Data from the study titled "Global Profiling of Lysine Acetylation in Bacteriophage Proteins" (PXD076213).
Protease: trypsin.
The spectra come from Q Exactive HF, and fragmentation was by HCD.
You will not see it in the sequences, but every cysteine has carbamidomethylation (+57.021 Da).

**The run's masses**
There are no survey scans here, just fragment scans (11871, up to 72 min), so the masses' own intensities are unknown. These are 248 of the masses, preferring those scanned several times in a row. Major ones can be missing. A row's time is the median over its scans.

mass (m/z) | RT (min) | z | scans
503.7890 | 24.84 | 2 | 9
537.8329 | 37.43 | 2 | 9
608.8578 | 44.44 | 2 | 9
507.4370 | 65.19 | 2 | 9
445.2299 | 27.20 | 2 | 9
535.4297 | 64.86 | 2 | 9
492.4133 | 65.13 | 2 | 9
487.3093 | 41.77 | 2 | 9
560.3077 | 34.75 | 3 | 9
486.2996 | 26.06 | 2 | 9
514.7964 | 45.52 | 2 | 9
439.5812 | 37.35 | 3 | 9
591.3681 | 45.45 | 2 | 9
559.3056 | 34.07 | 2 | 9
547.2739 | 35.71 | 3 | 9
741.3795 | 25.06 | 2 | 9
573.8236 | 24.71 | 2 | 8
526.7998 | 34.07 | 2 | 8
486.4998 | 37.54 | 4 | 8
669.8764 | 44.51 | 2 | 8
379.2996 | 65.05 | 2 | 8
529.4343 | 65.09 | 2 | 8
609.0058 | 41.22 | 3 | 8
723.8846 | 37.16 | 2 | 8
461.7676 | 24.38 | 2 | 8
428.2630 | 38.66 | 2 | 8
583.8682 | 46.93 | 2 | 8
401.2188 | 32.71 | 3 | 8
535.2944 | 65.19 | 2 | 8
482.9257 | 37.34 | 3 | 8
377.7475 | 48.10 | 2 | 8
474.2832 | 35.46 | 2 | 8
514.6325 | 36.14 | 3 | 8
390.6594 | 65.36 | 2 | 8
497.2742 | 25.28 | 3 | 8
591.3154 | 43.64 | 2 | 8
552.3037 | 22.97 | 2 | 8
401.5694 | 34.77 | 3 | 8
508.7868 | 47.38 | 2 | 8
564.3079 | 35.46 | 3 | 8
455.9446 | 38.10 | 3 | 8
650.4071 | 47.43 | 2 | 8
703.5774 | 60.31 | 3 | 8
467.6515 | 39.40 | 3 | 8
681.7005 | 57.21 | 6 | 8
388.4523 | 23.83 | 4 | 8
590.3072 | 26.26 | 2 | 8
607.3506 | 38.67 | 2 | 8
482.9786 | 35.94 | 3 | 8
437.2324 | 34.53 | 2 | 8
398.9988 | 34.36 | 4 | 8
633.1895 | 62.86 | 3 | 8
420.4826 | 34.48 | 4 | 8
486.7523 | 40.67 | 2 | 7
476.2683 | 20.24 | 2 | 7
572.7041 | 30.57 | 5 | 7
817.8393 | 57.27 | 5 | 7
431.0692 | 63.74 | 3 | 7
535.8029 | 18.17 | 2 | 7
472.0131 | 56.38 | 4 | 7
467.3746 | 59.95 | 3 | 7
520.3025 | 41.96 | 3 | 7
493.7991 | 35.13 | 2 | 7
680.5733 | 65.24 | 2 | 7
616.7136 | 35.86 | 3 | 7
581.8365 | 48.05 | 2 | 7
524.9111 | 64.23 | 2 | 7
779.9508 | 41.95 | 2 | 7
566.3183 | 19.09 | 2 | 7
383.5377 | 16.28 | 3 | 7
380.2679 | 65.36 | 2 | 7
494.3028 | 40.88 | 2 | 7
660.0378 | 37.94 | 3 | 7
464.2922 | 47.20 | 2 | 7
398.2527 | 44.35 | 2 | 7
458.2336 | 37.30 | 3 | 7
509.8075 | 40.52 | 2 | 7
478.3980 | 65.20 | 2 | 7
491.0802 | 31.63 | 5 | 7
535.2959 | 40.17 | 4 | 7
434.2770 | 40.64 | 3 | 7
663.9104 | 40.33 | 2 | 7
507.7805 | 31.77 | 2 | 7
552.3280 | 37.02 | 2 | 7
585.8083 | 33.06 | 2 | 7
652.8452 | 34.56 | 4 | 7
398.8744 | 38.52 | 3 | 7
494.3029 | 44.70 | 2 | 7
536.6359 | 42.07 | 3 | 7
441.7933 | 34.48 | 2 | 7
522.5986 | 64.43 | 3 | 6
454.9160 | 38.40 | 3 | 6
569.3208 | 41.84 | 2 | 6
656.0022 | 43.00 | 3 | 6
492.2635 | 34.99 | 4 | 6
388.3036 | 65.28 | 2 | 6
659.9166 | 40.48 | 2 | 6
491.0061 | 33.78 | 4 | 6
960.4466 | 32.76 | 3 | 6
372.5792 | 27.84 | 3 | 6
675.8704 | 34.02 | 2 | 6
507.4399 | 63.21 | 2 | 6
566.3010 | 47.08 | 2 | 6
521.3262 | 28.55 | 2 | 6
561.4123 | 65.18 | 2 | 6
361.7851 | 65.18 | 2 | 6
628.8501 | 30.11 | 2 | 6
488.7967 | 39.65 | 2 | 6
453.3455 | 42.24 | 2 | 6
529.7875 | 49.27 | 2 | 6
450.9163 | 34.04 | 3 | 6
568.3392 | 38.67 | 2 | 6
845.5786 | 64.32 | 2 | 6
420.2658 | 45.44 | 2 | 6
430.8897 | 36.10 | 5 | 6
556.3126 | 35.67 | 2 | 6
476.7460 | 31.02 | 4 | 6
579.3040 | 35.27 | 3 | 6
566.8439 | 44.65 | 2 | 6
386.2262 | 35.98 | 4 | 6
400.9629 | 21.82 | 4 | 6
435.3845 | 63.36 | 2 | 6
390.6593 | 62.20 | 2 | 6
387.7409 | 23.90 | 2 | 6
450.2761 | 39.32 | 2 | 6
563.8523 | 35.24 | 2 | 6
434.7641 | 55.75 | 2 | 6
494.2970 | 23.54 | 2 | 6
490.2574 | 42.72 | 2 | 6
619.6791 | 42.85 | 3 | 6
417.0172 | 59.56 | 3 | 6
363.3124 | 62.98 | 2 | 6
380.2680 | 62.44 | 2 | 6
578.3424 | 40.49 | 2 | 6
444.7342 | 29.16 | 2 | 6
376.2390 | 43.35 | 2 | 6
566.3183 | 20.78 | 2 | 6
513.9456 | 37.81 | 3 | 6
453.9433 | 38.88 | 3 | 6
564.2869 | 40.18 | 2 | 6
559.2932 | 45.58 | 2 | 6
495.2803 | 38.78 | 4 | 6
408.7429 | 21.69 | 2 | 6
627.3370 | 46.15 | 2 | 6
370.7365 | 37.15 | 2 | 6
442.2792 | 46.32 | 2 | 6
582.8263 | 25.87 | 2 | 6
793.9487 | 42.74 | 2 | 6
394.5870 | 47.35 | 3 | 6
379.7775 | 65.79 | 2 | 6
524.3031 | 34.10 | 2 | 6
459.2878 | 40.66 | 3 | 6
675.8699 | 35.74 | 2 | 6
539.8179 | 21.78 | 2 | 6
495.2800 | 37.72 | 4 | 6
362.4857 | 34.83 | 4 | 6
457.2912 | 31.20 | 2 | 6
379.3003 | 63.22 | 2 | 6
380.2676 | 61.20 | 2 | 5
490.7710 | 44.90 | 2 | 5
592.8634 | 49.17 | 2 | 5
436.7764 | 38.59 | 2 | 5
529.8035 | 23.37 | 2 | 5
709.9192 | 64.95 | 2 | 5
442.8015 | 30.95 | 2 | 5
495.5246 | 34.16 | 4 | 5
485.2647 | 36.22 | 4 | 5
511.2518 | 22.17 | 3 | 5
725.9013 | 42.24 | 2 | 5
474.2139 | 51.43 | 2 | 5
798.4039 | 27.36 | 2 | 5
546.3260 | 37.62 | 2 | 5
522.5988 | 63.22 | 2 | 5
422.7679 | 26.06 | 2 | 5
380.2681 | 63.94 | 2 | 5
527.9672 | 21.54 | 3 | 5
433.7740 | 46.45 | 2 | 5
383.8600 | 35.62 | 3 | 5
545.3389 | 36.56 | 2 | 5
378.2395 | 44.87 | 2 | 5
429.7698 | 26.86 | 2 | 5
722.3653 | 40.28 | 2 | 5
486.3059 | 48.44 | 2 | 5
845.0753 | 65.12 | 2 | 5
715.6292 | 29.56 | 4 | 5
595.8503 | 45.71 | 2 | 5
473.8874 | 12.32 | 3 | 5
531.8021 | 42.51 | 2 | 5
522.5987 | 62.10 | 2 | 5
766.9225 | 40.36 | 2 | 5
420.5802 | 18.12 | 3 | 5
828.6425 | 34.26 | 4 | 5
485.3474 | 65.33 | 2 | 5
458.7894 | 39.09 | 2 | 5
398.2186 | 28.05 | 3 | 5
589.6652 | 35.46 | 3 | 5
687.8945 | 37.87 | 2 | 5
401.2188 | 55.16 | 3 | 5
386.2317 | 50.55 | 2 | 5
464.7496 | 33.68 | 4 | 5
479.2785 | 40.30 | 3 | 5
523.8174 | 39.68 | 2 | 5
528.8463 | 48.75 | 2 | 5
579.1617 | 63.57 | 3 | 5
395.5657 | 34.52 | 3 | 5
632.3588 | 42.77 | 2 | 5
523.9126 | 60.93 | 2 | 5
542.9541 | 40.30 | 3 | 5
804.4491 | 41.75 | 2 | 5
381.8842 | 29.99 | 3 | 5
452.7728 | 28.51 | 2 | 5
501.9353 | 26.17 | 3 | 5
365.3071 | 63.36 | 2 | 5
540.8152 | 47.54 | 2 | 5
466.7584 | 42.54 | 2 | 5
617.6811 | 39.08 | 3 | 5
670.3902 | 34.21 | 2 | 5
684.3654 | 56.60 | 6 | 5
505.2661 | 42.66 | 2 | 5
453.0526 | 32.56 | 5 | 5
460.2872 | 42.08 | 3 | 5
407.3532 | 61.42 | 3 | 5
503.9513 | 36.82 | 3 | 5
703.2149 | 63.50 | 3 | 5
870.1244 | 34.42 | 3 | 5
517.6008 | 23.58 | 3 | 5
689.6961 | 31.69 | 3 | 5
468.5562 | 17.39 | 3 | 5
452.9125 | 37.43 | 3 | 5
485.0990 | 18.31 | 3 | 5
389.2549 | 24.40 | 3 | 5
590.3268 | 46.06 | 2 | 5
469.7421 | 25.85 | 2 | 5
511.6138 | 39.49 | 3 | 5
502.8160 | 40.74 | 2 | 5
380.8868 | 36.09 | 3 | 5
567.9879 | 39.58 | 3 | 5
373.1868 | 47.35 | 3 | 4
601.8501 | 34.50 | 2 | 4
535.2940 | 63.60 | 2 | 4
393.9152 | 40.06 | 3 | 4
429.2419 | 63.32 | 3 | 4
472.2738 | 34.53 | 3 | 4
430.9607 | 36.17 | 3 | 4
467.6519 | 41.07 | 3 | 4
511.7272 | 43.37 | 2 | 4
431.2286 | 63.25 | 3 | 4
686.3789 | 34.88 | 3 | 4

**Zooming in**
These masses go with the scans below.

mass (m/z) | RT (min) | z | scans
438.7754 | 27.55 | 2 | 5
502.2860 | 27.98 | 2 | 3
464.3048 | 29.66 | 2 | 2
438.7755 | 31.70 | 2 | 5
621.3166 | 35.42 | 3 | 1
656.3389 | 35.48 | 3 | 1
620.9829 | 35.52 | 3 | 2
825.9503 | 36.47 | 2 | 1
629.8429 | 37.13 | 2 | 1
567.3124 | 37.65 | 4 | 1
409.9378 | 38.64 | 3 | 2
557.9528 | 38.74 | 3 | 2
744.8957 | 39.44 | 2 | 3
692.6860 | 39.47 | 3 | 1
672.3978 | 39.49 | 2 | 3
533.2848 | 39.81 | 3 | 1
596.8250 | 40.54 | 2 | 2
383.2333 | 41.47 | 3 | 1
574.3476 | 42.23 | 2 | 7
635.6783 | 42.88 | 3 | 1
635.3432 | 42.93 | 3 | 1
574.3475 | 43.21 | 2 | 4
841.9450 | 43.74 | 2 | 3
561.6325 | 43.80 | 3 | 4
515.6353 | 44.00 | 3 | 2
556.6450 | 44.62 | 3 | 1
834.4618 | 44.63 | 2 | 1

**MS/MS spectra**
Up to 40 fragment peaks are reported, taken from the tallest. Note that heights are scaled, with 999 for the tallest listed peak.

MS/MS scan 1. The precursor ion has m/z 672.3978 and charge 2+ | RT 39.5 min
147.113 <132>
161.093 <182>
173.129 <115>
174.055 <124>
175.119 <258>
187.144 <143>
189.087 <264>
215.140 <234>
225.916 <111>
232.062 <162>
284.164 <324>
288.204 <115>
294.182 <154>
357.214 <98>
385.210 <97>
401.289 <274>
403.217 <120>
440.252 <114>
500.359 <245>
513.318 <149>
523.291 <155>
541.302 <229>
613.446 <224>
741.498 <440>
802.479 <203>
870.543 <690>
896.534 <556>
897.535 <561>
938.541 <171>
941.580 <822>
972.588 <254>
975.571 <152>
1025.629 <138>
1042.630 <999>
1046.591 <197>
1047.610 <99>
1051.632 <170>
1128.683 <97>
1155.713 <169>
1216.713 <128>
Candidate sequences: {"TSLTAEQLVLLR": "99%"}
Labelled peaks:
| m/z | ion |
|---|---|
| 175.119 | y1 |
| 288.204 | y2 |
| 401.289 | y3 |
| 500.359 | y4 |
| 613.446 | y5 |
| 741.498 | y6 |
| 870.543 | y7 |
| 941.580 | y8 |
| 1042.630 | y9 |
| 1155.713 | y10 |
| 189.087 | b2 |
| 403.217 | b4 |
| 284.164 | b3-H2O |
| 385.210 | b4-H2O |
| 161.093 | a2 |
| 187.144 | int(LT-CO) |
| 215.140 | int(LT) |

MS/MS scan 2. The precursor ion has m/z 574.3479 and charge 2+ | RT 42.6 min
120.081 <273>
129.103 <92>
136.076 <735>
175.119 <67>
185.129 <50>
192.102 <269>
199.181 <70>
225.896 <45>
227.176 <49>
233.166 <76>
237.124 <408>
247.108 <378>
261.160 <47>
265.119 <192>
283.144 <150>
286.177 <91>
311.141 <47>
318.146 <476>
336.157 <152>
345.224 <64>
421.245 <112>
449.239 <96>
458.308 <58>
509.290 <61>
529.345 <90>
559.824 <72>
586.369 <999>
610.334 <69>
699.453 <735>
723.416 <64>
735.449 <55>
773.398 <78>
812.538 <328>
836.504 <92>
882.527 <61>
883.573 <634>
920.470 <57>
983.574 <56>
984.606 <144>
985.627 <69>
Candidate sequences: {"YTALIGALGLR": "99%"}
Labelled peaks:
| m/z | ion |
|---|---|
| 175.119 | y1 |
| 345.224 | y3 |
| 458.308 | y4 |
| 529.345 | y5 |
| 586.369 | y6 |
| 699.453 | y7 |
| 812.538 | y8 |
| 883.573 | y9 |
| 265.119 | b2 |
| 336.157 | b3 |
| 449.239 | b4 |
| 247.108 | b2-H2O |
| 318.146 | b3-H2O |
| 237.124 | a2 |
| 421.245 | a4 |
| 185.129 | int(AL) |
| 199.181 | int(LI-CO) |
| 227.176 | int(LI) |
| 286.177 | int(TAL) |
| 136.076 | imm(Y) |

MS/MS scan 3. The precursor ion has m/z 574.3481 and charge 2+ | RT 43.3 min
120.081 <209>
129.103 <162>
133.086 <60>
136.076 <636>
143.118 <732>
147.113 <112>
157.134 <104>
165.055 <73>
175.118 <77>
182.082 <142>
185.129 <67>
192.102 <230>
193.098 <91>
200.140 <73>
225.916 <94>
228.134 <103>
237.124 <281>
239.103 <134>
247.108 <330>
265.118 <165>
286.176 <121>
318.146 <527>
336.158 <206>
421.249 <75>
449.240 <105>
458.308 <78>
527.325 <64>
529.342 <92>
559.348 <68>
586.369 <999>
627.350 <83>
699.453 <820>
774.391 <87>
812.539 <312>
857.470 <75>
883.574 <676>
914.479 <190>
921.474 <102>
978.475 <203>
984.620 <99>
Same precursor as scan 2. Recurring here: scan 2's b4, y1, y4, y5, y6, y7, y8 and y9.
Candidate sequences: {"YTALIGALGLR": "99%"}
Labelled peaks:
| m/z | ion |
|---|---|
| 175.118 | y1 |
| 458.308 | y4 |
| 529.342 | y5 |
| 586.369 | y6 |
| 699.453 | y7 |
| 812.539 | y8 |
| 883.574 | y9 |
| 984.620 | y10 |
| 265.118 | b2 |
| 336.158 | b3 |
| 449.240 | b4 |
| 247.108 | b2-H2O |
| 318.146 | b3-H2O |
| 237.124 | a2 |
| 157.134 | int(AL-CO) |
| 185.129 | int(AL) |
| 286.176 | int(TAL) |
| 136.076 | imm(Y) |

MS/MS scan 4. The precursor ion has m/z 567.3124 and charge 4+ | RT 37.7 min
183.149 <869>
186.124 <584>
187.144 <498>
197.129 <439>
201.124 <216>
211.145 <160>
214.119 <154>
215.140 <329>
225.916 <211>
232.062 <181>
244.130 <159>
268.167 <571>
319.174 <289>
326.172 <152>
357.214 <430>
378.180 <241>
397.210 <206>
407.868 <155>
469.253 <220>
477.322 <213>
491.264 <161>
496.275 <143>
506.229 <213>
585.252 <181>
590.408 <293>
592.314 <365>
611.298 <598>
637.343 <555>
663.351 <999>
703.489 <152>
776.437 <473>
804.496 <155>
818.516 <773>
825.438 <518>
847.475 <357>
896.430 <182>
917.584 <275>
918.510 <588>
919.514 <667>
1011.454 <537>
Candidate sequences: {"ILLHIIDVQPIDGSDPAHNAK": "99%"}
Labelled peaks:
| m/z | ion |
|---|---|
| 469.253 | y4 |
| 637.343 | y6 |
| 319.174 | y6(2+) |
| 896.430 | y9 |
| 1011.454 | y10 |
| 506.229 | y10(2+) |
| 611.298 | y12(2+) |
| 407.868 | y12(3+) |
| 477.322 | b4 |
| 590.408 | b5 |
| 703.489 | b6 |
| 818.516 | b7 |
| 917.584 | b8 |
| 201.124 | y2-NH3 |
| 326.172 | int(PID) |
| 585.252 | int(PIDGSD) |

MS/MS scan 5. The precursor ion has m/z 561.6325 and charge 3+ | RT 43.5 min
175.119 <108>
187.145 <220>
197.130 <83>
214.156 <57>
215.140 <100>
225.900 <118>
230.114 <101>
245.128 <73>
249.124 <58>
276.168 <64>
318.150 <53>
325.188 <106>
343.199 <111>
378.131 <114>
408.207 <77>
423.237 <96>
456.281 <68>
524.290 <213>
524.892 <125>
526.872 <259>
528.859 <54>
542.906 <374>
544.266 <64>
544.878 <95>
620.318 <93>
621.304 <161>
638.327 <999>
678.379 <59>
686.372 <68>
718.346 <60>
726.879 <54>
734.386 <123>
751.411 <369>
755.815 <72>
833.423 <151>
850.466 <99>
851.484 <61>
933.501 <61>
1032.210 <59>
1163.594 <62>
Candidate sequences: {"ITQLTEM(ox)VLNTFTR": "99%"}
Labelled peaks:
| m/z | ion |
|---|---|
| 175.119 | y1 |
| 276.168 | y2 |
| 423.237 | y3 |
| 524.290 | y4 |
| 638.327 | y5 |
| 751.411 | y6 |
| 215.140 | b2 |
| 343.199 | b3 |
| 456.281 | b4 |
| 686.372 | b6 |
| 620.318 | y5-H2O |
| 621.304 | y5-NH3 |
| 734.386 | y6-NH3 |
| 197.130 | b2-H2O |
| 325.188 | b3-H2O |
| 187.145 | a2 |
| 230.114 | int(TQ) |
| 249.124 | int(TF) |
| 378.131 | int(TEM(ox)) |

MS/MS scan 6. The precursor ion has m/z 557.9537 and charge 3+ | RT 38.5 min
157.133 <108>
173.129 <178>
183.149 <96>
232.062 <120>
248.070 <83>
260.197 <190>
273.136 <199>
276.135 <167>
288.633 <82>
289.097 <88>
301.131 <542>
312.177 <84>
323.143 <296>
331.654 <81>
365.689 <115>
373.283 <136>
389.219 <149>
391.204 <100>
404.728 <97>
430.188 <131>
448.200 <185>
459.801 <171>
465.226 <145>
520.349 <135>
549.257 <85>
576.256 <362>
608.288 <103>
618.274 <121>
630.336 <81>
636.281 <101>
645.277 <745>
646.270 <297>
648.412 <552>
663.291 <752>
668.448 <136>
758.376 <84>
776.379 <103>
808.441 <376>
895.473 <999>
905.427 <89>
Candidate sequences: unknown
Seems to contain ions of: HYFQSISCGAFLLK (3+), giving y2 260.197, b2 301.131, y3 373.283, b3 448.200, y4 520.349, b4 576.256, y6 648.412, b5 663.291, y7 808.441, y8 895.473

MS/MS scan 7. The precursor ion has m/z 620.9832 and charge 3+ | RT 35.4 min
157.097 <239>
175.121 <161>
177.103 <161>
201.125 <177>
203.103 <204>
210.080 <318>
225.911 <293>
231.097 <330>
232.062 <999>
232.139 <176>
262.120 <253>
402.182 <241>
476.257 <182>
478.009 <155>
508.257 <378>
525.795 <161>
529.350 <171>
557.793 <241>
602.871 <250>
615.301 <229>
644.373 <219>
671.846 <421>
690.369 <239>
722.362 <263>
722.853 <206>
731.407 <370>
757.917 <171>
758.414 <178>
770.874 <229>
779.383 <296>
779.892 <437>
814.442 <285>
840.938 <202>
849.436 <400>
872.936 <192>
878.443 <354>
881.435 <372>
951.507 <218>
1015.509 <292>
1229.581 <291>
Candidate sequences: {"VGFNTIDVHM(ox)SDLLAGR": "99%"}
Labelled peaks:
| m/z | ion |
|---|---|
| 175.121 | y1 |
| 232.139 | y2 |
| 529.350 | y5 |
| 644.373 | y6 |
| 731.407 | y7 |
| 878.443 | y8 |
| 1015.509 | y9 |
| 508.257 | y9(2+) |
| 557.793 | y10(2+) |
| 1229.581 | y11 |
| 615.301 | y11(2+) |
| 671.846 | y12(2+) |
| 722.362 | y13(2+) |
| 779.383 | y14(2+) |
| 881.435 | y16(2+) |
| 157.097 | b2 |
| 779.892 | b14(2+) |
| 814.442 | y8-CH4SO |
| 951.507 | y9-CH4SO |
| 476.257 | y9-CH4SO(2+) |
| 690.369 | y13-CH4SO(2+) |
| 849.436 | y16-CH4SO(2+) |
| 872.936 | y16-NH3(2+) |
| 770.874 | b14-H2O(2+) |
| 262.120 | int(FN) |

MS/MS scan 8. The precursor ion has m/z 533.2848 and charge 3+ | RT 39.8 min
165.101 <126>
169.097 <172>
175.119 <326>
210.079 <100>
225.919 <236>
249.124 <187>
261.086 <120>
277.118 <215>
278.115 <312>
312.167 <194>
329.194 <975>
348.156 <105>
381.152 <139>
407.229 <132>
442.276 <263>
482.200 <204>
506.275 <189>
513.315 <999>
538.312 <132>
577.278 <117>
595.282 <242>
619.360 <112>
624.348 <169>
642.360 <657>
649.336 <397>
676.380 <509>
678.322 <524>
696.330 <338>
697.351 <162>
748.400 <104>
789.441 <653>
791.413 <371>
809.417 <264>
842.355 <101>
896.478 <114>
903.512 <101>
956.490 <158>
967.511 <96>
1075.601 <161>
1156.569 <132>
Candidate sequences: {"DAGHTITIFEALPGR": "99%"}
Labelled peaks:
| m/z | ion |
|---|---|
| 175.119 | y1 |
| 329.194 | y3 |
| 165.101 | y3(2+) |
| 442.276 | y4 |
| 513.315 | y5 |
| 642.360 | y6 |
| 789.441 | y7 |
| 381.152 | b4 |
| 482.200 | b5 |
| 595.282 | b6 |
| 696.330 | b7 |
| 809.417 | b8 |
| 956.490 | b9 |
| 1156.569 | b11 |
| 312.167 | y3-NH3 |
| 624.348 | y6-H2O |
| 577.278 | b6-H2O |
| 678.322 | b7-H2O |
| 791.413 | b8-H2O |
| 249.124 | int(FE-CO) |
| 277.118 | int(FE) |
| 348.156 | int(FEA) |

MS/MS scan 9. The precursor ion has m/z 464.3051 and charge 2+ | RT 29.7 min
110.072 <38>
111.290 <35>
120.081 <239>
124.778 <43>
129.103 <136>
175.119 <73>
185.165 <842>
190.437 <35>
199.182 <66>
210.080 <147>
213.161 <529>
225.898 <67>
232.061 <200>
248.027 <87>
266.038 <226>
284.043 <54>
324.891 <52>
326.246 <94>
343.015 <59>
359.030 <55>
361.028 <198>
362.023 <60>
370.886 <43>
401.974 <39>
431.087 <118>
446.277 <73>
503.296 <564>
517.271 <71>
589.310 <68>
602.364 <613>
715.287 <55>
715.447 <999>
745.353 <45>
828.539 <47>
Candidate sequences: {"VILVGTLGR": "99%"}
Labelled peaks:
| m/z | ion |
|---|---|
| 175.119 | y1 |
| 446.277 | y4 |
| 503.296 | y5 |
| 602.364 | y6 |
| 715.447 | y7 |
| 828.539 | y8 |
| 213.161 | b2 |
| 326.246 | b3 |
| 185.165 | a2 |

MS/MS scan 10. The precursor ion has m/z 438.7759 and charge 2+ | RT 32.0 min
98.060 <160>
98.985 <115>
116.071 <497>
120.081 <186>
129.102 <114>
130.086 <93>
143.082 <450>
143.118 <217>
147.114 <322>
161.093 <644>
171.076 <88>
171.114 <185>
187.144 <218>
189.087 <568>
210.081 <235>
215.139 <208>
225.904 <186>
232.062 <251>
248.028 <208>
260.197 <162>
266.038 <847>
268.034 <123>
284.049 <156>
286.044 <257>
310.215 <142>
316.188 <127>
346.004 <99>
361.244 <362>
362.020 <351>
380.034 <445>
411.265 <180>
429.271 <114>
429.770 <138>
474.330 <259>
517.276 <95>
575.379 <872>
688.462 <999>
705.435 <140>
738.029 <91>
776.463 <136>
Candidate sequences: {"STLTITLK": "99%"}
Labelled peaks:
| m/z | ion |
|---|---|
| 147.114 | y1 |
| 260.197 | y2 |
| 361.244 | y3 |
| 474.330 | y4 |
| 575.379 | y5 |
| 688.462 | y6 |
| 189.087 | b2 |
| 129.102 | y1-H2O |
| 130.086 | y1-NH3 |
| 171.076 | b2-H2O |
| 161.093 | a2 |
| 429.770 | prec-H2O(2+) |
| 187.144 | int(TL-CO) |
| 215.139 | int(TL) |
| 316.188 | int(TLT) |
| 429.271 | int(TLTI) |

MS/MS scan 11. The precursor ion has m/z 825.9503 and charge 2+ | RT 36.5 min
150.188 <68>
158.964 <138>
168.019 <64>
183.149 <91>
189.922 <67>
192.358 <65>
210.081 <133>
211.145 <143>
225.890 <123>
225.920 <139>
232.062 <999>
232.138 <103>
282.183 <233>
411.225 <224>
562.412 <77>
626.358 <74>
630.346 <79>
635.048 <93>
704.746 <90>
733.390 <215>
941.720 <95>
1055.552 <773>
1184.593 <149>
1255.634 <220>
Candidate sequences: {"IAPLAEPAIEAVQDGR picked at isotope +1": "90%"}
Labelled peaks:
| m/z | ion |
|---|---|
| 232.138 | y2 |
| 1055.552 | y10 |
| 1184.593 | y11 |
| 1255.634 | y12 |
| 733.390 | y14(2+) |
| 282.183 | b3 |
| 411.225 | int(PLAE) |

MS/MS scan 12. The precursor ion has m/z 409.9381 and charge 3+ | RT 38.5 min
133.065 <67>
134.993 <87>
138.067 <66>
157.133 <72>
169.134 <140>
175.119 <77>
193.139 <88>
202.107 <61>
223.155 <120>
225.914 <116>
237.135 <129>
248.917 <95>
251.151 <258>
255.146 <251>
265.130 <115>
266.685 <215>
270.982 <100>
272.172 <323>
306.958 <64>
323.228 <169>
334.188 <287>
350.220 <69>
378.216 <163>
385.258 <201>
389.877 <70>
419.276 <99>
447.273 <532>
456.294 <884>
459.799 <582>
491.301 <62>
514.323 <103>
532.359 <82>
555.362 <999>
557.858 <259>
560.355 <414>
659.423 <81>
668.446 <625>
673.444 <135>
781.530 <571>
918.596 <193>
Candidate sequences: {"LPVHLIVALPR": "99%"}
Labelled peaks:
| m/z | ion |
|---|---|
| 175.119 | y1 |
| 272.172 | y2 |
| 385.258 | y3 |
| 456.294 | y4 |
| 555.362 | y5 |
| 668.446 | y6 |
| 781.530 | y7 |
| 918.596 | y8 |
| 459.799 | y8(2+) |
| 557.858 | y10(2+) |
| 447.273 | b4 |
| 560.355 | b5 |
| 673.444 | b6 |
| 255.146 | y2-NH3 |
| 419.276 | a4 |
| 532.359 | a5 |
| 223.155 | int(HL-CO) |
| 237.135 | int(VH) |
| 251.151 | int(HL) |
| 334.188 | int(PVH) |
| 350.220 | int(VHL) |
| 659.423 | int(PVHLIV) |

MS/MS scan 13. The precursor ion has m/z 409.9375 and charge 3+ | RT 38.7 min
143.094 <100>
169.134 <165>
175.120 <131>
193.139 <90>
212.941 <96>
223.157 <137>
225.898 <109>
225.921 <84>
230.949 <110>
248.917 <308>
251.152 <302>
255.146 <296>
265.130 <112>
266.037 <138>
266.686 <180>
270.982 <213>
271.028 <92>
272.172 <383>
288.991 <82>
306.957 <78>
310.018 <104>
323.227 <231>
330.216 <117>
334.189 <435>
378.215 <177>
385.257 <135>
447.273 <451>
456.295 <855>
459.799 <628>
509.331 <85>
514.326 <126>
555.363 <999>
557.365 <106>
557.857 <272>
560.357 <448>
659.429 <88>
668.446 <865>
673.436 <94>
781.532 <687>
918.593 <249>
The same precursor as scan 12 and at about the same time. Recurring here: scan 12's y3, y4, y5, y6, y7, y8, y8(2+) and y10(2+).
Candidate sequences: {"LPVHLIVALPR": "99%"}
Labelled peaks:
| m/z | ion |
|---|---|
| 175.120 | y1 |
| 272.172 | y2 |
| 385.257 | y3 |
| 456.295 | y4 |
| 555.363 | y5 |
| 668.446 | y6 |
| 781.532 | y7 |
| 918.593 | y8 |
| 459.799 | y8(2+) |
| 509.331 | y9(2+) |
| 557.857 | y10(2+) |
| 447.273 | b4 |
| 560.357 | b5 |
| 673.436 | b6 |
| 255.146 | y2-NH3 |
| 223.157 | int(HL-CO) |
| 251.152 | int(HL) |
| 334.189 | int(PVH) |
| 659.429 | int(PVHLIV) |

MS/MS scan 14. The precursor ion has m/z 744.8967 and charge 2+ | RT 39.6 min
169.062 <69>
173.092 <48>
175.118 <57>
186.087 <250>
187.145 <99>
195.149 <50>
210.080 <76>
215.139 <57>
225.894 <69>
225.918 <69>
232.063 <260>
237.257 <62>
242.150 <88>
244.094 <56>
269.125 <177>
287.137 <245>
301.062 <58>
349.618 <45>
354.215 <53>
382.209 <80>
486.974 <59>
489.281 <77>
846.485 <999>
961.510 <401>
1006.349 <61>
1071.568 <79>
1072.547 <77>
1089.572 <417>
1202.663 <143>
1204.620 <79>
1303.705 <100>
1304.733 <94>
Candidate sequences: {"GQTLQDPFLNSLR": "99%"}
Labelled peaks:
| m/z | ion |
|---|---|
| 175.118 | y1 |
| 489.281 | y4 |
| 846.485 | y7 |
| 961.510 | y8 |
| 1089.572 | y9 |
| 1202.663 | y10 |
| 1303.705 | y11 |
| 186.087 | b2 |
| 287.137 | b3 |
| 1071.568 | y9-H2O |
| 1072.547 | y9-NH3 |
| 169.062 | b2-NH3 |
| 269.125 | b3-H2O |
| 382.209 | b4-H2O |
| 187.145 | int(TL-CO) |
| 215.139 | int(TL) |
| 242.150 | int(LQ) |
| 244.094 | int(QD) |

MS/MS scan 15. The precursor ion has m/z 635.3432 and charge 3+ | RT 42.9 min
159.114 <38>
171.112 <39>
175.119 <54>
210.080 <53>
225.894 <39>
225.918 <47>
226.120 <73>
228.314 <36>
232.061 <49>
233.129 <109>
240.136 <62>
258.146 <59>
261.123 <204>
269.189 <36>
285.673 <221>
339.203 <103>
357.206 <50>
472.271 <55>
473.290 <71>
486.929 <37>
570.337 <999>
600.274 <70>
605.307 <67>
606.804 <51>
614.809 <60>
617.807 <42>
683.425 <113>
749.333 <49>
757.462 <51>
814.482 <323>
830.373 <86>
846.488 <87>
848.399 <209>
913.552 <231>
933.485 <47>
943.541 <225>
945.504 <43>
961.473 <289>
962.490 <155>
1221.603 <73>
Candidate sequences: {"VYAHETFLPYIPQIGR": "99%"}
Labelled peaks:
| m/z | ion |
|---|---|
| 175.119 | y1 |
| 473.290 | y4 |
| 570.337 | y5 |
| 285.673 | y5(2+) |
| 683.425 | y6 |
| 846.488 | y7 |
| 943.541 | y8 |
| 472.271 | y8(2+) |
| 600.274 | b5 |
| 848.399 | b7 |
| 961.473 | b8 |
| 1221.603 | b10 |
| 933.485 | a8 |
| 171.112 | int(IG) |
| 226.120 | int(PQ) |
| 233.129 | int(PY-CO) |
| 261.123 | int(PY) |
| 339.203 | int(IPQ) |

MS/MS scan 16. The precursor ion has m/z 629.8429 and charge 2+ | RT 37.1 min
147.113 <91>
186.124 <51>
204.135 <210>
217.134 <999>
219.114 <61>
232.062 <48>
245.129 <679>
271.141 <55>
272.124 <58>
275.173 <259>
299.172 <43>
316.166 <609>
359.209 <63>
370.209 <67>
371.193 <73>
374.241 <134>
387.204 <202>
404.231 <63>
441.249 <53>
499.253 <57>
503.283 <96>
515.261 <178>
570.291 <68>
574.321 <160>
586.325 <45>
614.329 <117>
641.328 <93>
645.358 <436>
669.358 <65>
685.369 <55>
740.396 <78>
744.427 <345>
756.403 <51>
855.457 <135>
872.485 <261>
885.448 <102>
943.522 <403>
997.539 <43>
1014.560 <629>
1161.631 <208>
Candidate sequences: {"PFAAQVAAEVAGK": "99%"}
Labelled peaks:
| m/z | ion |
|---|---|
| 147.113 | y1 |
| 204.135 | y2 |
| 275.173 | y3 |
| 374.241 | y4 |
| 503.283 | y5 |
| 574.321 | y6 |
| 645.358 | y7 |
| 744.427 | y8 |
| 872.485 | y9 |
| 943.522 | y10 |
| 1014.560 | y11 |
| 1161.631 | y12 |
| 245.129 | b2 |
| 316.166 | b3 |
| 387.204 | b4 |
| 515.261 | b5 |
| 614.329 | b6 |
| 685.369 | b7 |
| 756.403 | b8 |
| 885.448 | b9 |
| 186.124 | y2-H2O |
| 855.457 | y9-NH3 |
| 997.539 | y11-NH3 |
| 217.134 | a2 |
| 359.209 | a4 |
| 219.114 | int(FA) |
| 271.141 | int(AAQ) |
| 272.124 | int(AAE) |
| 299.172 | int(AQV) |
| 370.209 | int(AAQV) |
| 371.193 | int(VAAE) |

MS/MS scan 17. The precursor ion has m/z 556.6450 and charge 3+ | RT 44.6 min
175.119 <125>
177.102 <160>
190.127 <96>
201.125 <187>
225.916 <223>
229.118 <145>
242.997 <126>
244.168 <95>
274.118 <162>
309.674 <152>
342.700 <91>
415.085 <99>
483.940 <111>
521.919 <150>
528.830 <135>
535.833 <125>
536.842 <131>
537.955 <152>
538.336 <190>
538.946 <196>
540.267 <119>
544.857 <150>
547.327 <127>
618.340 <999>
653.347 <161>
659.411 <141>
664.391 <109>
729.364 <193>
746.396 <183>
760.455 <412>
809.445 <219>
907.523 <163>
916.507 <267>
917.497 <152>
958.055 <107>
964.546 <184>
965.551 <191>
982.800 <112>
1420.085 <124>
Candidate sequences: {"VEVDPLVGLQPFQAR": "99%"}
Labelled peaks:
| m/z | ion |
|---|---|
| 175.119 | y1 |
| 618.340 | y5 |
| 309.674 | y5(2+) |
| 746.396 | y6 |
| 916.507 | y8 |
| 229.118 | b2 |
| 540.267 | b5 |
| 653.347 | b6 |
| 809.445 | b8 |
| 729.364 | y6-NH3 |
| 201.125 | a2 |

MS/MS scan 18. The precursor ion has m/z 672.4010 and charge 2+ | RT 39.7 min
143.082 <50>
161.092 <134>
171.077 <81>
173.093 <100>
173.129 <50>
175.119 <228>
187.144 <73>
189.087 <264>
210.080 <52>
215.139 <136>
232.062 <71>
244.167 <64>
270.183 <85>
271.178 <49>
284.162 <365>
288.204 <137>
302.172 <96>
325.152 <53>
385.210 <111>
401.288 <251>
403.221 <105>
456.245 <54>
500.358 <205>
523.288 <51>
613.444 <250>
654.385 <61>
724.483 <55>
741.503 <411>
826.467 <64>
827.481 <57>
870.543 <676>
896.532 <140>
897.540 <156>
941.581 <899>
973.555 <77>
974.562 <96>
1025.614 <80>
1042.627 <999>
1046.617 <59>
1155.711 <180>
Same precursor as scan 1 and at about the same time. Shared peaks include scan 1's y3, y4, y5, y6, y7, y8, y9 and y10.
Candidate sequences: {"TSLTAEQLVLLR": "99%"}
Labelled peaks:
| m/z | ion |
|---|---|
| 175.119 | y1 |
| 288.204 | y2 |
| 401.288 | y3 |
| 500.358 | y4 |
| 613.444 | y5 |
| 741.503 | y6 |
| 870.543 | y7 |
| 941.581 | y8 |
| 1042.627 | y9 |
| 1155.711 | y10 |
| 189.087 | b2 |
| 302.172 | b3 |
| 403.221 | b4 |
| 271.178 | y2-NH3 |
| 724.483 | y6-NH3 |
| 1025.614 | y9-NH3 |
| 171.077 | b2-H2O |
| 284.162 | b3-H2O |
| 385.210 | b4-H2O |
| 456.245 | b5-H2O |
| 161.092 | a2 |
| 173.093 | int(TA) |
| 187.144 | int(LT-CO) |
| 215.139 | int(LT) |

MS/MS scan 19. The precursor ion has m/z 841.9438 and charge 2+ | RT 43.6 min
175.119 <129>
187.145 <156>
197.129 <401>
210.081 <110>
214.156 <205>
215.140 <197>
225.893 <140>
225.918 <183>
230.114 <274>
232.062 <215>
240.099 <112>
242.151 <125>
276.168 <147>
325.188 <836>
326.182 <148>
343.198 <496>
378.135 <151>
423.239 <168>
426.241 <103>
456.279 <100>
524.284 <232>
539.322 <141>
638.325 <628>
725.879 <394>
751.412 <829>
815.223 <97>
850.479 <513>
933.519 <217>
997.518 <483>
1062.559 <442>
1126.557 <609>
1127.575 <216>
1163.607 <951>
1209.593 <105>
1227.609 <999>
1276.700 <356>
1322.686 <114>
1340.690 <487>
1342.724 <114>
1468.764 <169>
The same neutral mass as scan 5, at another charge and at about the same time. The peaks in common include that scan's b3, b4, y1, y2, y3, y4, y5 and y6.
Candidate sequences: {"ITQLTEM(ox)VLNTFTR": "99%"}
Labelled peaks:
| m/z | ion |
|---|---|
| 175.119 | y1 |
| 276.168 | y2 |
| 423.239 | y3 |
| 524.284 | y4 |
| 638.325 | y5 |
| 751.412 | y6 |
| 850.479 | y7 |
| 997.518 | y8 |
| 1126.557 | y9 |
| 1227.609 | y10 |
| 1340.690 | y11 |
| 1468.764 | y12 |
| 215.140 | b2 |
| 343.198 | b3 |
| 456.279 | b4 |
| 933.519 | y8-CH4SO |
| 1062.559 | y9-CH4SO |
| 1163.607 | y10-CH4SO |
| 1209.593 | y10-H2O |
| 1276.700 | y11-CH4SO |
| 1322.686 | y11-H2O |
| 725.879 | y12-H2O(2+) |
| 197.129 | b2-H2O |
| 325.188 | b3-H2O |
| 539.322 | b5-H2O |
| 187.145 | a2 |
| 214.156 | int(QL-CO) |
| 230.114 | int(TQ) |
| 242.151 | int(QL) |
| 378.135 | int(TEM(ox)) |

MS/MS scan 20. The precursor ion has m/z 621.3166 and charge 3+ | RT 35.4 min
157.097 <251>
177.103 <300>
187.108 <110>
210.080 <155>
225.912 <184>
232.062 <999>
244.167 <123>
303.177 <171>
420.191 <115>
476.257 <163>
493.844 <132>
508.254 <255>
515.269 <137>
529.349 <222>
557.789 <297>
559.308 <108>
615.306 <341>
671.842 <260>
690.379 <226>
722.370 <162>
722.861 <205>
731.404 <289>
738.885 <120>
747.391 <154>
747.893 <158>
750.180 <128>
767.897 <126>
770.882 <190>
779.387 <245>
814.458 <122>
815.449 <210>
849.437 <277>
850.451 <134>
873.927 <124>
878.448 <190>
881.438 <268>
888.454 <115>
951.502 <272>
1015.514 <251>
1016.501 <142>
Candidate sequences: {"VGFNTIDVHM(ox)SDLLAGR picked at isotope +1": "99%"}
Labelled peaks:
| m/z | ion |
|---|---|
| 303.177 | y3 |
| 529.349 | y5 |
| 731.404 | y7 |
| 878.448 | y8 |
| 1015.514 | y9 |
| 508.254 | y9(2+) |
| 557.789 | y10(2+) |
| 615.306 | y11(2+) |
| 671.842 | y12(2+) |
| 722.370 | y13(2+) |
| 779.387 | y14(2+) |
| 881.438 | y16(2+) |
| 157.097 | b2 |
| 951.502 | y9-CH4SO |
| 476.257 | y9-CH4SO(2+) |
| 747.391 | y14-CH4SO(2+) |
| 849.437 | y16-CH4SO(2+) |
| 770.882 | b14-H2O(2+) |
| 420.191 | int(GFNT) |
| 747.893 | y14-CH4SO(2+) M+1 |

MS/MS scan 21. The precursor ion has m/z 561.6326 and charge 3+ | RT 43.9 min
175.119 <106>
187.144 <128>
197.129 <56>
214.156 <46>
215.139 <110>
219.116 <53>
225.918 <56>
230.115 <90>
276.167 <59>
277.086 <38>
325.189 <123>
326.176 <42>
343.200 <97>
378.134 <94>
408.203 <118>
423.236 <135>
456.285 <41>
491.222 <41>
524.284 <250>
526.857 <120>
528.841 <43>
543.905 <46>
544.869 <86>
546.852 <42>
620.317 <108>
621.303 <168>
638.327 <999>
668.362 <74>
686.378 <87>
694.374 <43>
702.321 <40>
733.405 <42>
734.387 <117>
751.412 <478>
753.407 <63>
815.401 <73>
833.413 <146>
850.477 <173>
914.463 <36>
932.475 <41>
The same precursor as scan 5 and at about the same time. Recurring here: scan 5's b4, b6, y1, y2, y3, y4, y5 and y6.
Candidate sequences: {"ITQLTEM(ox)VLNTFTR": "99%"}
Labelled peaks:
| m/z | ion |
|---|---|
| 175.119 | y1 |
| 276.167 | y2 |
| 423.236 | y3 |
| 524.284 | y4 |
| 638.327 | y5 |
| 751.412 | y6 |
| 850.477 | y7 |
| 215.139 | b2 |
| 343.200 | b3 |
| 456.285 | b4 |
| 686.378 | b6 |
| 833.413 | b7 |
| 932.475 | b8 |
| 620.317 | y5-H2O |
| 621.303 | y5-NH3 |
| 733.405 | y6-H2O |
| 734.387 | y6-NH3 |
| 197.129 | b2-H2O |
| 325.189 | b3-H2O |
| 326.176 | b3-NH3 |
| 668.362 | b6-H2O |
| 815.401 | b7-H2O |
| 914.463 | b8-H2O |
| 187.144 | a2 |
| 230.115 | int(TQ) |
| 277.086 | int(EM(ox)) |
| 378.134 | int(TEM(ox)) |
| 491.222 | int(LTEM(ox)) |

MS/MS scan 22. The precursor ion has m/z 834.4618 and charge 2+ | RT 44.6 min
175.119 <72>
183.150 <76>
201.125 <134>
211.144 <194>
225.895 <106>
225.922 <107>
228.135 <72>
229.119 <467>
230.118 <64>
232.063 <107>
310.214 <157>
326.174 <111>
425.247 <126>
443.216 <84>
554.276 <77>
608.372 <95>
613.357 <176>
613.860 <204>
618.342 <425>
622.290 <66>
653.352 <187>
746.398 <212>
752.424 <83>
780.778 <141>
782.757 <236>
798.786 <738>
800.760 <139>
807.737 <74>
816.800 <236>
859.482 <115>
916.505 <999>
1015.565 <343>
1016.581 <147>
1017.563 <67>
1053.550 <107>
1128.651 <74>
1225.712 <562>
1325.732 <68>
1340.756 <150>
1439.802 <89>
The same neutral mass as scan 17, in a different charge state and at about the same time. Recurring here: scan 17's b2, b6, y1, y5, y6 and y8.
Candidate sequences: {"VEVDPLVGLQPFQAR": "99%"}
Labelled peaks:
| m/z | ion |
|---|---|
| 175.119 | y1 |
| 618.342 | y5 |
| 746.398 | y6 |
| 859.482 | y7 |
| 916.505 | y8 |
| 1015.565 | y9 |
| 1128.651 | y10 |
| 1225.712 | y11 |
| 613.357 | y11(2+) |
| 1439.802 | y13 |
| 229.119 | b2 |
| 443.216 | b4 |
| 653.352 | b6 |
| 752.424 | b7 |
| 201.125 | a2 |
| 183.150 | int(PL-CO) |
| 211.144 | int(PL) |
| 310.214 | int(PLV) |
| 326.174 | int(DPL) |
| 613.860 | y11(2+) M+1 |

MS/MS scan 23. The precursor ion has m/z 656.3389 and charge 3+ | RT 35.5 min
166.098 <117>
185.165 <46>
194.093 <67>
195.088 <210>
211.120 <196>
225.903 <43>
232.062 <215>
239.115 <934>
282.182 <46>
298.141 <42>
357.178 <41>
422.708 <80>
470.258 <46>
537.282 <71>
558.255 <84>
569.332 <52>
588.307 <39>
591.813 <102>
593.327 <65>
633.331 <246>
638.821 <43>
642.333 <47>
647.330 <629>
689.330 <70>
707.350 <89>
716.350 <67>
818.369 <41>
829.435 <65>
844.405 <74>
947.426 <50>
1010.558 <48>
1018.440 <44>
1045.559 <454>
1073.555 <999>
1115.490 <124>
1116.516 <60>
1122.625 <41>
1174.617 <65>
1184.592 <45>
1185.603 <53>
Candidate sequences: {"VEQLVPLAPAEEGDDLNR picked at isotope +2": "90%"}
Labelled peaks:
| m/z | ion |
|---|---|
| 689.330 | y6 |
| 818.369 | y7 |
| 1018.440 | y9 |
| 1115.490 | y10 |
| 558.255 | y10(2+) |
| 357.178 | b3 |
| 470.258 | b4 |
| 569.332 | b5 |

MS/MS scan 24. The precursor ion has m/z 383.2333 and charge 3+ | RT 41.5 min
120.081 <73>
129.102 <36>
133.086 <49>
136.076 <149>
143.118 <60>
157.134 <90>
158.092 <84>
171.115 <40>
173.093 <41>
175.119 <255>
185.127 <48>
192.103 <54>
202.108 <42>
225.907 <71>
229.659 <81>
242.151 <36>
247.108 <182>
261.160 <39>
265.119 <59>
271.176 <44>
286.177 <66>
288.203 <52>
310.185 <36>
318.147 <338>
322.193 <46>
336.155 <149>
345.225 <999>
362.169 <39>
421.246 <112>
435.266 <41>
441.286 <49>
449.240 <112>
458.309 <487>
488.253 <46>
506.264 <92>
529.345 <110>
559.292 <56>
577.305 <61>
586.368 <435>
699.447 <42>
The same neutral mass as scan 2, at another charge. Shared peaks include that scan's b3, b4, y1, y3, y4, y5, y6 and y7.
Candidate sequences: {"YTALIGALGLR": "99%"}
Labelled peaks:
| m/z | ion |
|---|---|
| 175.119 | y1 |
| 288.203 | y2 |
| 345.225 | y3 |
| 458.309 | y4 |
| 229.659 | y4(2+) |
| 529.345 | y5 |
| 586.368 | y6 |
| 699.447 | y7 |
| 265.119 | b2 |
| 336.155 | b3 |
| 449.240 | b4 |
| 158.092 | y1-NH3 |
| 271.176 | y2-NH3 |
| 441.286 | y4-NH3 |
| 247.108 | b2-H2O |
| 318.147 | b3-H2O |
| 421.246 | a4 |
| 143.118 | int(IG-CO) |
| 157.134 | int(AL-CO) |
| 171.115 | int(IG) |
| 173.093 | int(TA) |
| 185.127 | int(AL) |
| 242.151 | int(IGA) |
| 286.177 | int(TAL) |
| 136.076 | imm(Y) |

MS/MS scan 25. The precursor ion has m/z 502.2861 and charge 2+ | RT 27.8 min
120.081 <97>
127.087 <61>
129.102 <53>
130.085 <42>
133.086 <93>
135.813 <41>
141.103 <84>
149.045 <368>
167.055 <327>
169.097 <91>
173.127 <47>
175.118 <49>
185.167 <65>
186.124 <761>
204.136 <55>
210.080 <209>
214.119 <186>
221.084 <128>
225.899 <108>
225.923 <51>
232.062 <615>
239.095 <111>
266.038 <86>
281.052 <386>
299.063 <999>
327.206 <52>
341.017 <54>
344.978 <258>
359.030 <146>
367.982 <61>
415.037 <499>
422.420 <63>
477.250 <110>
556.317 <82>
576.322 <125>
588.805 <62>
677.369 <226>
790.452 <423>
Candidate sequences: {"NVLTVCLGK": "99%"}
Labelled peaks:
| m/z | ion |
|---|---|
| 204.136 | y2 |
| 477.250 | y4 |
| 576.322 | y5 |
| 677.369 | y6 |
| 790.452 | y7 |
| 214.119 | b2 |
| 327.206 | b3 |
| 129.102 | y1-H2O |
| 130.085 | y1-NH3 |
| 186.124 | a2 |

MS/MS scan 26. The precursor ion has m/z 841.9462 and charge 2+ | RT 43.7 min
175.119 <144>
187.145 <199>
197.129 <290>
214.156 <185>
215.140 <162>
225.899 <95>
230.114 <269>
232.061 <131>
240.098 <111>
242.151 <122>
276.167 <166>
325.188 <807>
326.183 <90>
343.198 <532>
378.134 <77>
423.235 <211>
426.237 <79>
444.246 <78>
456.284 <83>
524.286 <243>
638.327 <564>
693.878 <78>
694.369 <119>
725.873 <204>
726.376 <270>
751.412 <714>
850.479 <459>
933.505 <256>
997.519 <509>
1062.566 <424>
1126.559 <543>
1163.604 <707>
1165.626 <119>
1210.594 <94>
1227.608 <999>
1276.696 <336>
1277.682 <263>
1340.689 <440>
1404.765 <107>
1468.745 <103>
The same neutral mass as scan 21, at another charge and at about the same time. Shared peaks include that scan's b4, y1, y2, y3, y4, y5, y6 and y7.
Candidate sequences: {"ITQLTEM(ox)VLNTFTR": "99%"}
Labelled peaks:
| m/z | ion |
|---|---|
| 175.119 | y1 |
| 276.167 | y2 |
| 423.235 | y3 |
| 524.286 | y4 |
| 638.327 | y5 |
| 751.412 | y6 |
| 850.479 | y7 |
| 997.519 | y8 |
| 1126.559 | y9 |
| 1227.608 | y10 |
| 1340.689 | y11 |
| 1468.745 | y12 |
| 215.140 | b2 |
| 343.198 | b3 |
| 456.284 | b4 |
| 1062.566 | y9-CH4SO |
| 1163.604 | y10-CH4SO |
| 1276.696 | y11-CH4SO |
| 725.873 | y12-H2O(2+) |
| 197.129 | b2-H2O |
| 325.188 | b3-H2O |
| 187.145 | a2 |
| 214.156 | int(QL-CO) |
| 230.114 | int(TQ) |
| 242.151 | int(QL) |
| 378.134 | int(TEM(ox)) |
| 444.246 | int(TQLT) |
| 726.376 | y12-H2O(2+) M+1 |

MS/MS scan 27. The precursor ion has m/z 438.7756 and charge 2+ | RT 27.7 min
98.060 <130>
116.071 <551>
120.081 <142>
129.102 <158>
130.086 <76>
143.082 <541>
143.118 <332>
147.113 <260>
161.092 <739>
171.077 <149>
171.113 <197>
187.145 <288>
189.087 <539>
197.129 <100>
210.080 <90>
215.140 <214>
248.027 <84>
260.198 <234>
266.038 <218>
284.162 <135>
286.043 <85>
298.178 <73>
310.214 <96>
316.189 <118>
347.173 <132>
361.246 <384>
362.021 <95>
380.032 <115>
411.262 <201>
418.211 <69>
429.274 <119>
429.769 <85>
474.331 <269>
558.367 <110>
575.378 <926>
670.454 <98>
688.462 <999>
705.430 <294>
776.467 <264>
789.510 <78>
The same precursor as scan 10, but 4 min earlier. Recurring here: that scan's b2, y1, y2, y3, y4, y5 and y6.
Candidate sequences: {"STLTITLK": "99%"}
Labelled peaks:
| m/z | ion |
|---|---|
| 147.113 | y1 |
| 260.198 | y2 |
| 361.246 | y3 |
| 474.331 | y4 |
| 575.378 | y5 |
| 688.462 | y6 |
| 789.510 | y7 |
| 189.087 | b2 |
| 129.102 | y1-H2O |
| 130.086 | y1-NH3 |
| 670.454 | y6-H2O |
| 171.077 | b2-H2O |
| 284.162 | b3-H2O |
| 161.092 | a2 |
| 429.769 | prec-H2O(2+) |
| 187.145 | int(TL-CO) |
| 197.129 | int(TL-H2O) |
| 215.140 | int(TL) |
| 298.178 | int(TLT-H2O) |
| 316.189 | int(TLT) |
| 429.274 | int(TLTI) |

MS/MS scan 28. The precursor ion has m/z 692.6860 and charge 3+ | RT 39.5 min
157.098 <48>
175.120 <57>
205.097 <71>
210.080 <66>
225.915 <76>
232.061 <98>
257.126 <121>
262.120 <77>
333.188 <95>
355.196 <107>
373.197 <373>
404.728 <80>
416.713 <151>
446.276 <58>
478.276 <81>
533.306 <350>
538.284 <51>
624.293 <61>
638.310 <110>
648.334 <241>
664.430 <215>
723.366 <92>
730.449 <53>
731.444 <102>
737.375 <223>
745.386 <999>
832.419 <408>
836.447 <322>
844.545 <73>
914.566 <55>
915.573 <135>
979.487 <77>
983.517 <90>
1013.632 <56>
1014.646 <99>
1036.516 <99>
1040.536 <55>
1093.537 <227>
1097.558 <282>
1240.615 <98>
Candidate sequences: {"IGAVHCVVFGGFSPDSLASR": "99%"}
Labelled peaks:
| m/z | ion |
|---|---|
| 175.120 | y1 |
| 333.188 | y3 |
| 446.276 | y4 |
| 533.306 | y5 |
| 648.334 | y6 |
| 745.386 | y7 |
| 373.197 | y7(2+) |
| 832.419 | y8 |
| 416.713 | y8(2+) |
| 979.487 | y9 |
| 1036.516 | y10 |
| 1093.537 | y11 |
| 478.276 | b5 |
| 638.310 | b6 |
| 737.375 | b7 |
| 836.447 | b8 |
| 983.517 | b9 |
| 1040.536 | b10 |
| 1097.558 | b11 |
| 205.097 | int(FG) |
| 262.120 | int(FGG) |

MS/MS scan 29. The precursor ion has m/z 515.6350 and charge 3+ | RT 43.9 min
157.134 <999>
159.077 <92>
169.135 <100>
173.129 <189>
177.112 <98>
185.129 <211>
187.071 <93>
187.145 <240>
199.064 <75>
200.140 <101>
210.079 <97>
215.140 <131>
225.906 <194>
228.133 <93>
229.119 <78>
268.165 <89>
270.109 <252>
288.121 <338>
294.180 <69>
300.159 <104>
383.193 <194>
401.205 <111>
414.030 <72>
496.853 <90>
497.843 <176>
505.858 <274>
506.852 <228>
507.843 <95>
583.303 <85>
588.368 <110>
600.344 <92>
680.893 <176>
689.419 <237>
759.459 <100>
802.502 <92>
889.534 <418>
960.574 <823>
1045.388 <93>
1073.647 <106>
Candidate sequences: {"ALDATIASITEALKK": "98%"}
Labelled peaks:
| m/z | ion |
|---|---|
| 588.368 | y5 |
| 689.419 | y6 |
| 802.502 | y7 |
| 889.534 | y8 |
| 960.574 | y9 |
| 1073.647 | y10 |
| 680.893 | y13(2+) |
| 185.129 | b2 |
| 300.159 | b3 |
| 157.134 | a2 |
| 159.077 | int(AS) |
| 187.071 | int(DA) |
| 187.145 | int(TI-CO) |
| 215.140 | int(TI) |
| 229.119 | int(LD) |
| 270.109 | int(DAT-H2O) |
| 288.121 | int(DAT) |
| 401.205 | int(LDAT) |

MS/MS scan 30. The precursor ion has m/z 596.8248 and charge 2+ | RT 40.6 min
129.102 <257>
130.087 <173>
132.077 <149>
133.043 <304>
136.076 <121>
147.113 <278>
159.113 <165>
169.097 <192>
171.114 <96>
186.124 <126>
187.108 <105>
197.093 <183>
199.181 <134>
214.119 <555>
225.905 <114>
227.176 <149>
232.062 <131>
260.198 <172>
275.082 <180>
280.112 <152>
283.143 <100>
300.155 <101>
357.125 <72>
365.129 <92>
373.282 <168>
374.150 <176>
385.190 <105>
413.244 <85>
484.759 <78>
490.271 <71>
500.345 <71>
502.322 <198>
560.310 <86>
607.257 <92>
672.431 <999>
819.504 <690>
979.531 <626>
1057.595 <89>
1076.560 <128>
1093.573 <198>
Candidate sequences: {"VNCFGIELLK": "99%"}
Labelled peaks:
| m/z | ion |
|---|---|
| 147.113 | y1 |
| 260.198 | y2 |
| 373.282 | y3 |
| 502.322 | y4 |
| 672.431 | y6 |
| 819.504 | y7 |
| 979.531 | y8 |
| 490.271 | y8(2+) |
| 1093.573 | y9 |
| 214.119 | b2 |
| 374.150 | b3 |
| 129.102 | y1-H2O |
| 130.087 | y1-NH3 |
| 197.093 | b2-NH3 |
| 357.125 | b3-NH3 |
| 186.124 | a2 |
| 171.114 | int(GI) |
| 199.181 | int(LL-CO) |
| 227.176 | int(LL) |
| 275.082 | int(NC) |
| 300.155 | int(GIE) |
| 365.129 | int(CFG) |
| 413.244 | int(GIEL) |
| 133.043 | imm(C(cam)) |

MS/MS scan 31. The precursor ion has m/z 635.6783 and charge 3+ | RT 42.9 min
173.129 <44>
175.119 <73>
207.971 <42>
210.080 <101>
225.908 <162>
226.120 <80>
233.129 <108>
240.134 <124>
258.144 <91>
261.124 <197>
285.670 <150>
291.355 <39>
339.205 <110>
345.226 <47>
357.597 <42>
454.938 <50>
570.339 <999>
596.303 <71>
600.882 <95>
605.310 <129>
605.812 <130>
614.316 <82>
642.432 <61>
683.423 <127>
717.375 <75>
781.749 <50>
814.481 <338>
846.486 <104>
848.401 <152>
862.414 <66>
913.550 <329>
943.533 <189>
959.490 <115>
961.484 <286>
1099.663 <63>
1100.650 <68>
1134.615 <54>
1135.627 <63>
Candidate sequences: {"VYAHETFLPYIPQIGR picked at isotope +1": "90%"}
Labelled peaks:
| m/z | ion |
|---|---|
| 175.119 | y1 |
| 345.226 | y3 |
| 570.339 | y5 |
| 285.670 | y5(2+) |
| 683.423 | y6 |
| 846.486 | y7 |
| 943.533 | y8 |
| 848.401 | b7 |
| 961.484 | b8 |
| 226.120 | int(PQ) |
| 233.129 | int(PY-CO) |
| 261.124 | int(PY) |
| 339.205 | int(IPQ) |

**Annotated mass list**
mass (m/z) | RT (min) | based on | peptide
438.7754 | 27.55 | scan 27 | STLTITLK
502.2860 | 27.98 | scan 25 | NVLTVCLGK
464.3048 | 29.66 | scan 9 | VILVGTLGR
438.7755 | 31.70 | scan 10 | STLTITLK
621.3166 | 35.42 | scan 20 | VGFNTIDVHM(ox)SDLLAGR picked at isotope +1
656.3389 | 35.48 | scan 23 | VEQLVPLAPAEEGDDLNR picked at isotope +2
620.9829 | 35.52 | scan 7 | VGFNTIDVHM(ox)SDLLAGR
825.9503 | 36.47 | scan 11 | IAPLAEPAIEAVQDGR picked at isotope +1
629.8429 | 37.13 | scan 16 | PFAAQVAAEVAGK
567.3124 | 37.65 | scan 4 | ILLHIIDVQPIDGSDPAHNAK
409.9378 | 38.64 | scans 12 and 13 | LPVHLIVALPR
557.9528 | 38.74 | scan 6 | unknown
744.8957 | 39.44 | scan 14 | GQTLQDPFLNSLR
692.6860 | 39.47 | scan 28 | IGAVHCVVFGGFSPDSLASR
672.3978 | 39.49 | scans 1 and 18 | TSLTAEQLVLLR
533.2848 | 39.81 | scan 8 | DAGHTITIFEALPGR
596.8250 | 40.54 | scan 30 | VNCFGIELLK
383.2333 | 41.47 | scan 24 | YTALIGALGLR
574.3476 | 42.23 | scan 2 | YTALIGALGLR
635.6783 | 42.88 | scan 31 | VYAHETFLPYIPQIGR picked at isotope +1
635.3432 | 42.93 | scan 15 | VYAHETFLPYIPQIGR
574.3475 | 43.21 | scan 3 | YTALIGALGLR
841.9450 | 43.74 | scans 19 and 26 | ITQLTEM(ox)VLNTFTR
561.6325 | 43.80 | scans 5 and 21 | ITQLTEM(ox)VLNTFTR
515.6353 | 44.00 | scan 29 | ALDATIASITEALKK
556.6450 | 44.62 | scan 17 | VEVDPLVGLQPFQAR
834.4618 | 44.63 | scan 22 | VEVDPLVGLQPFQAR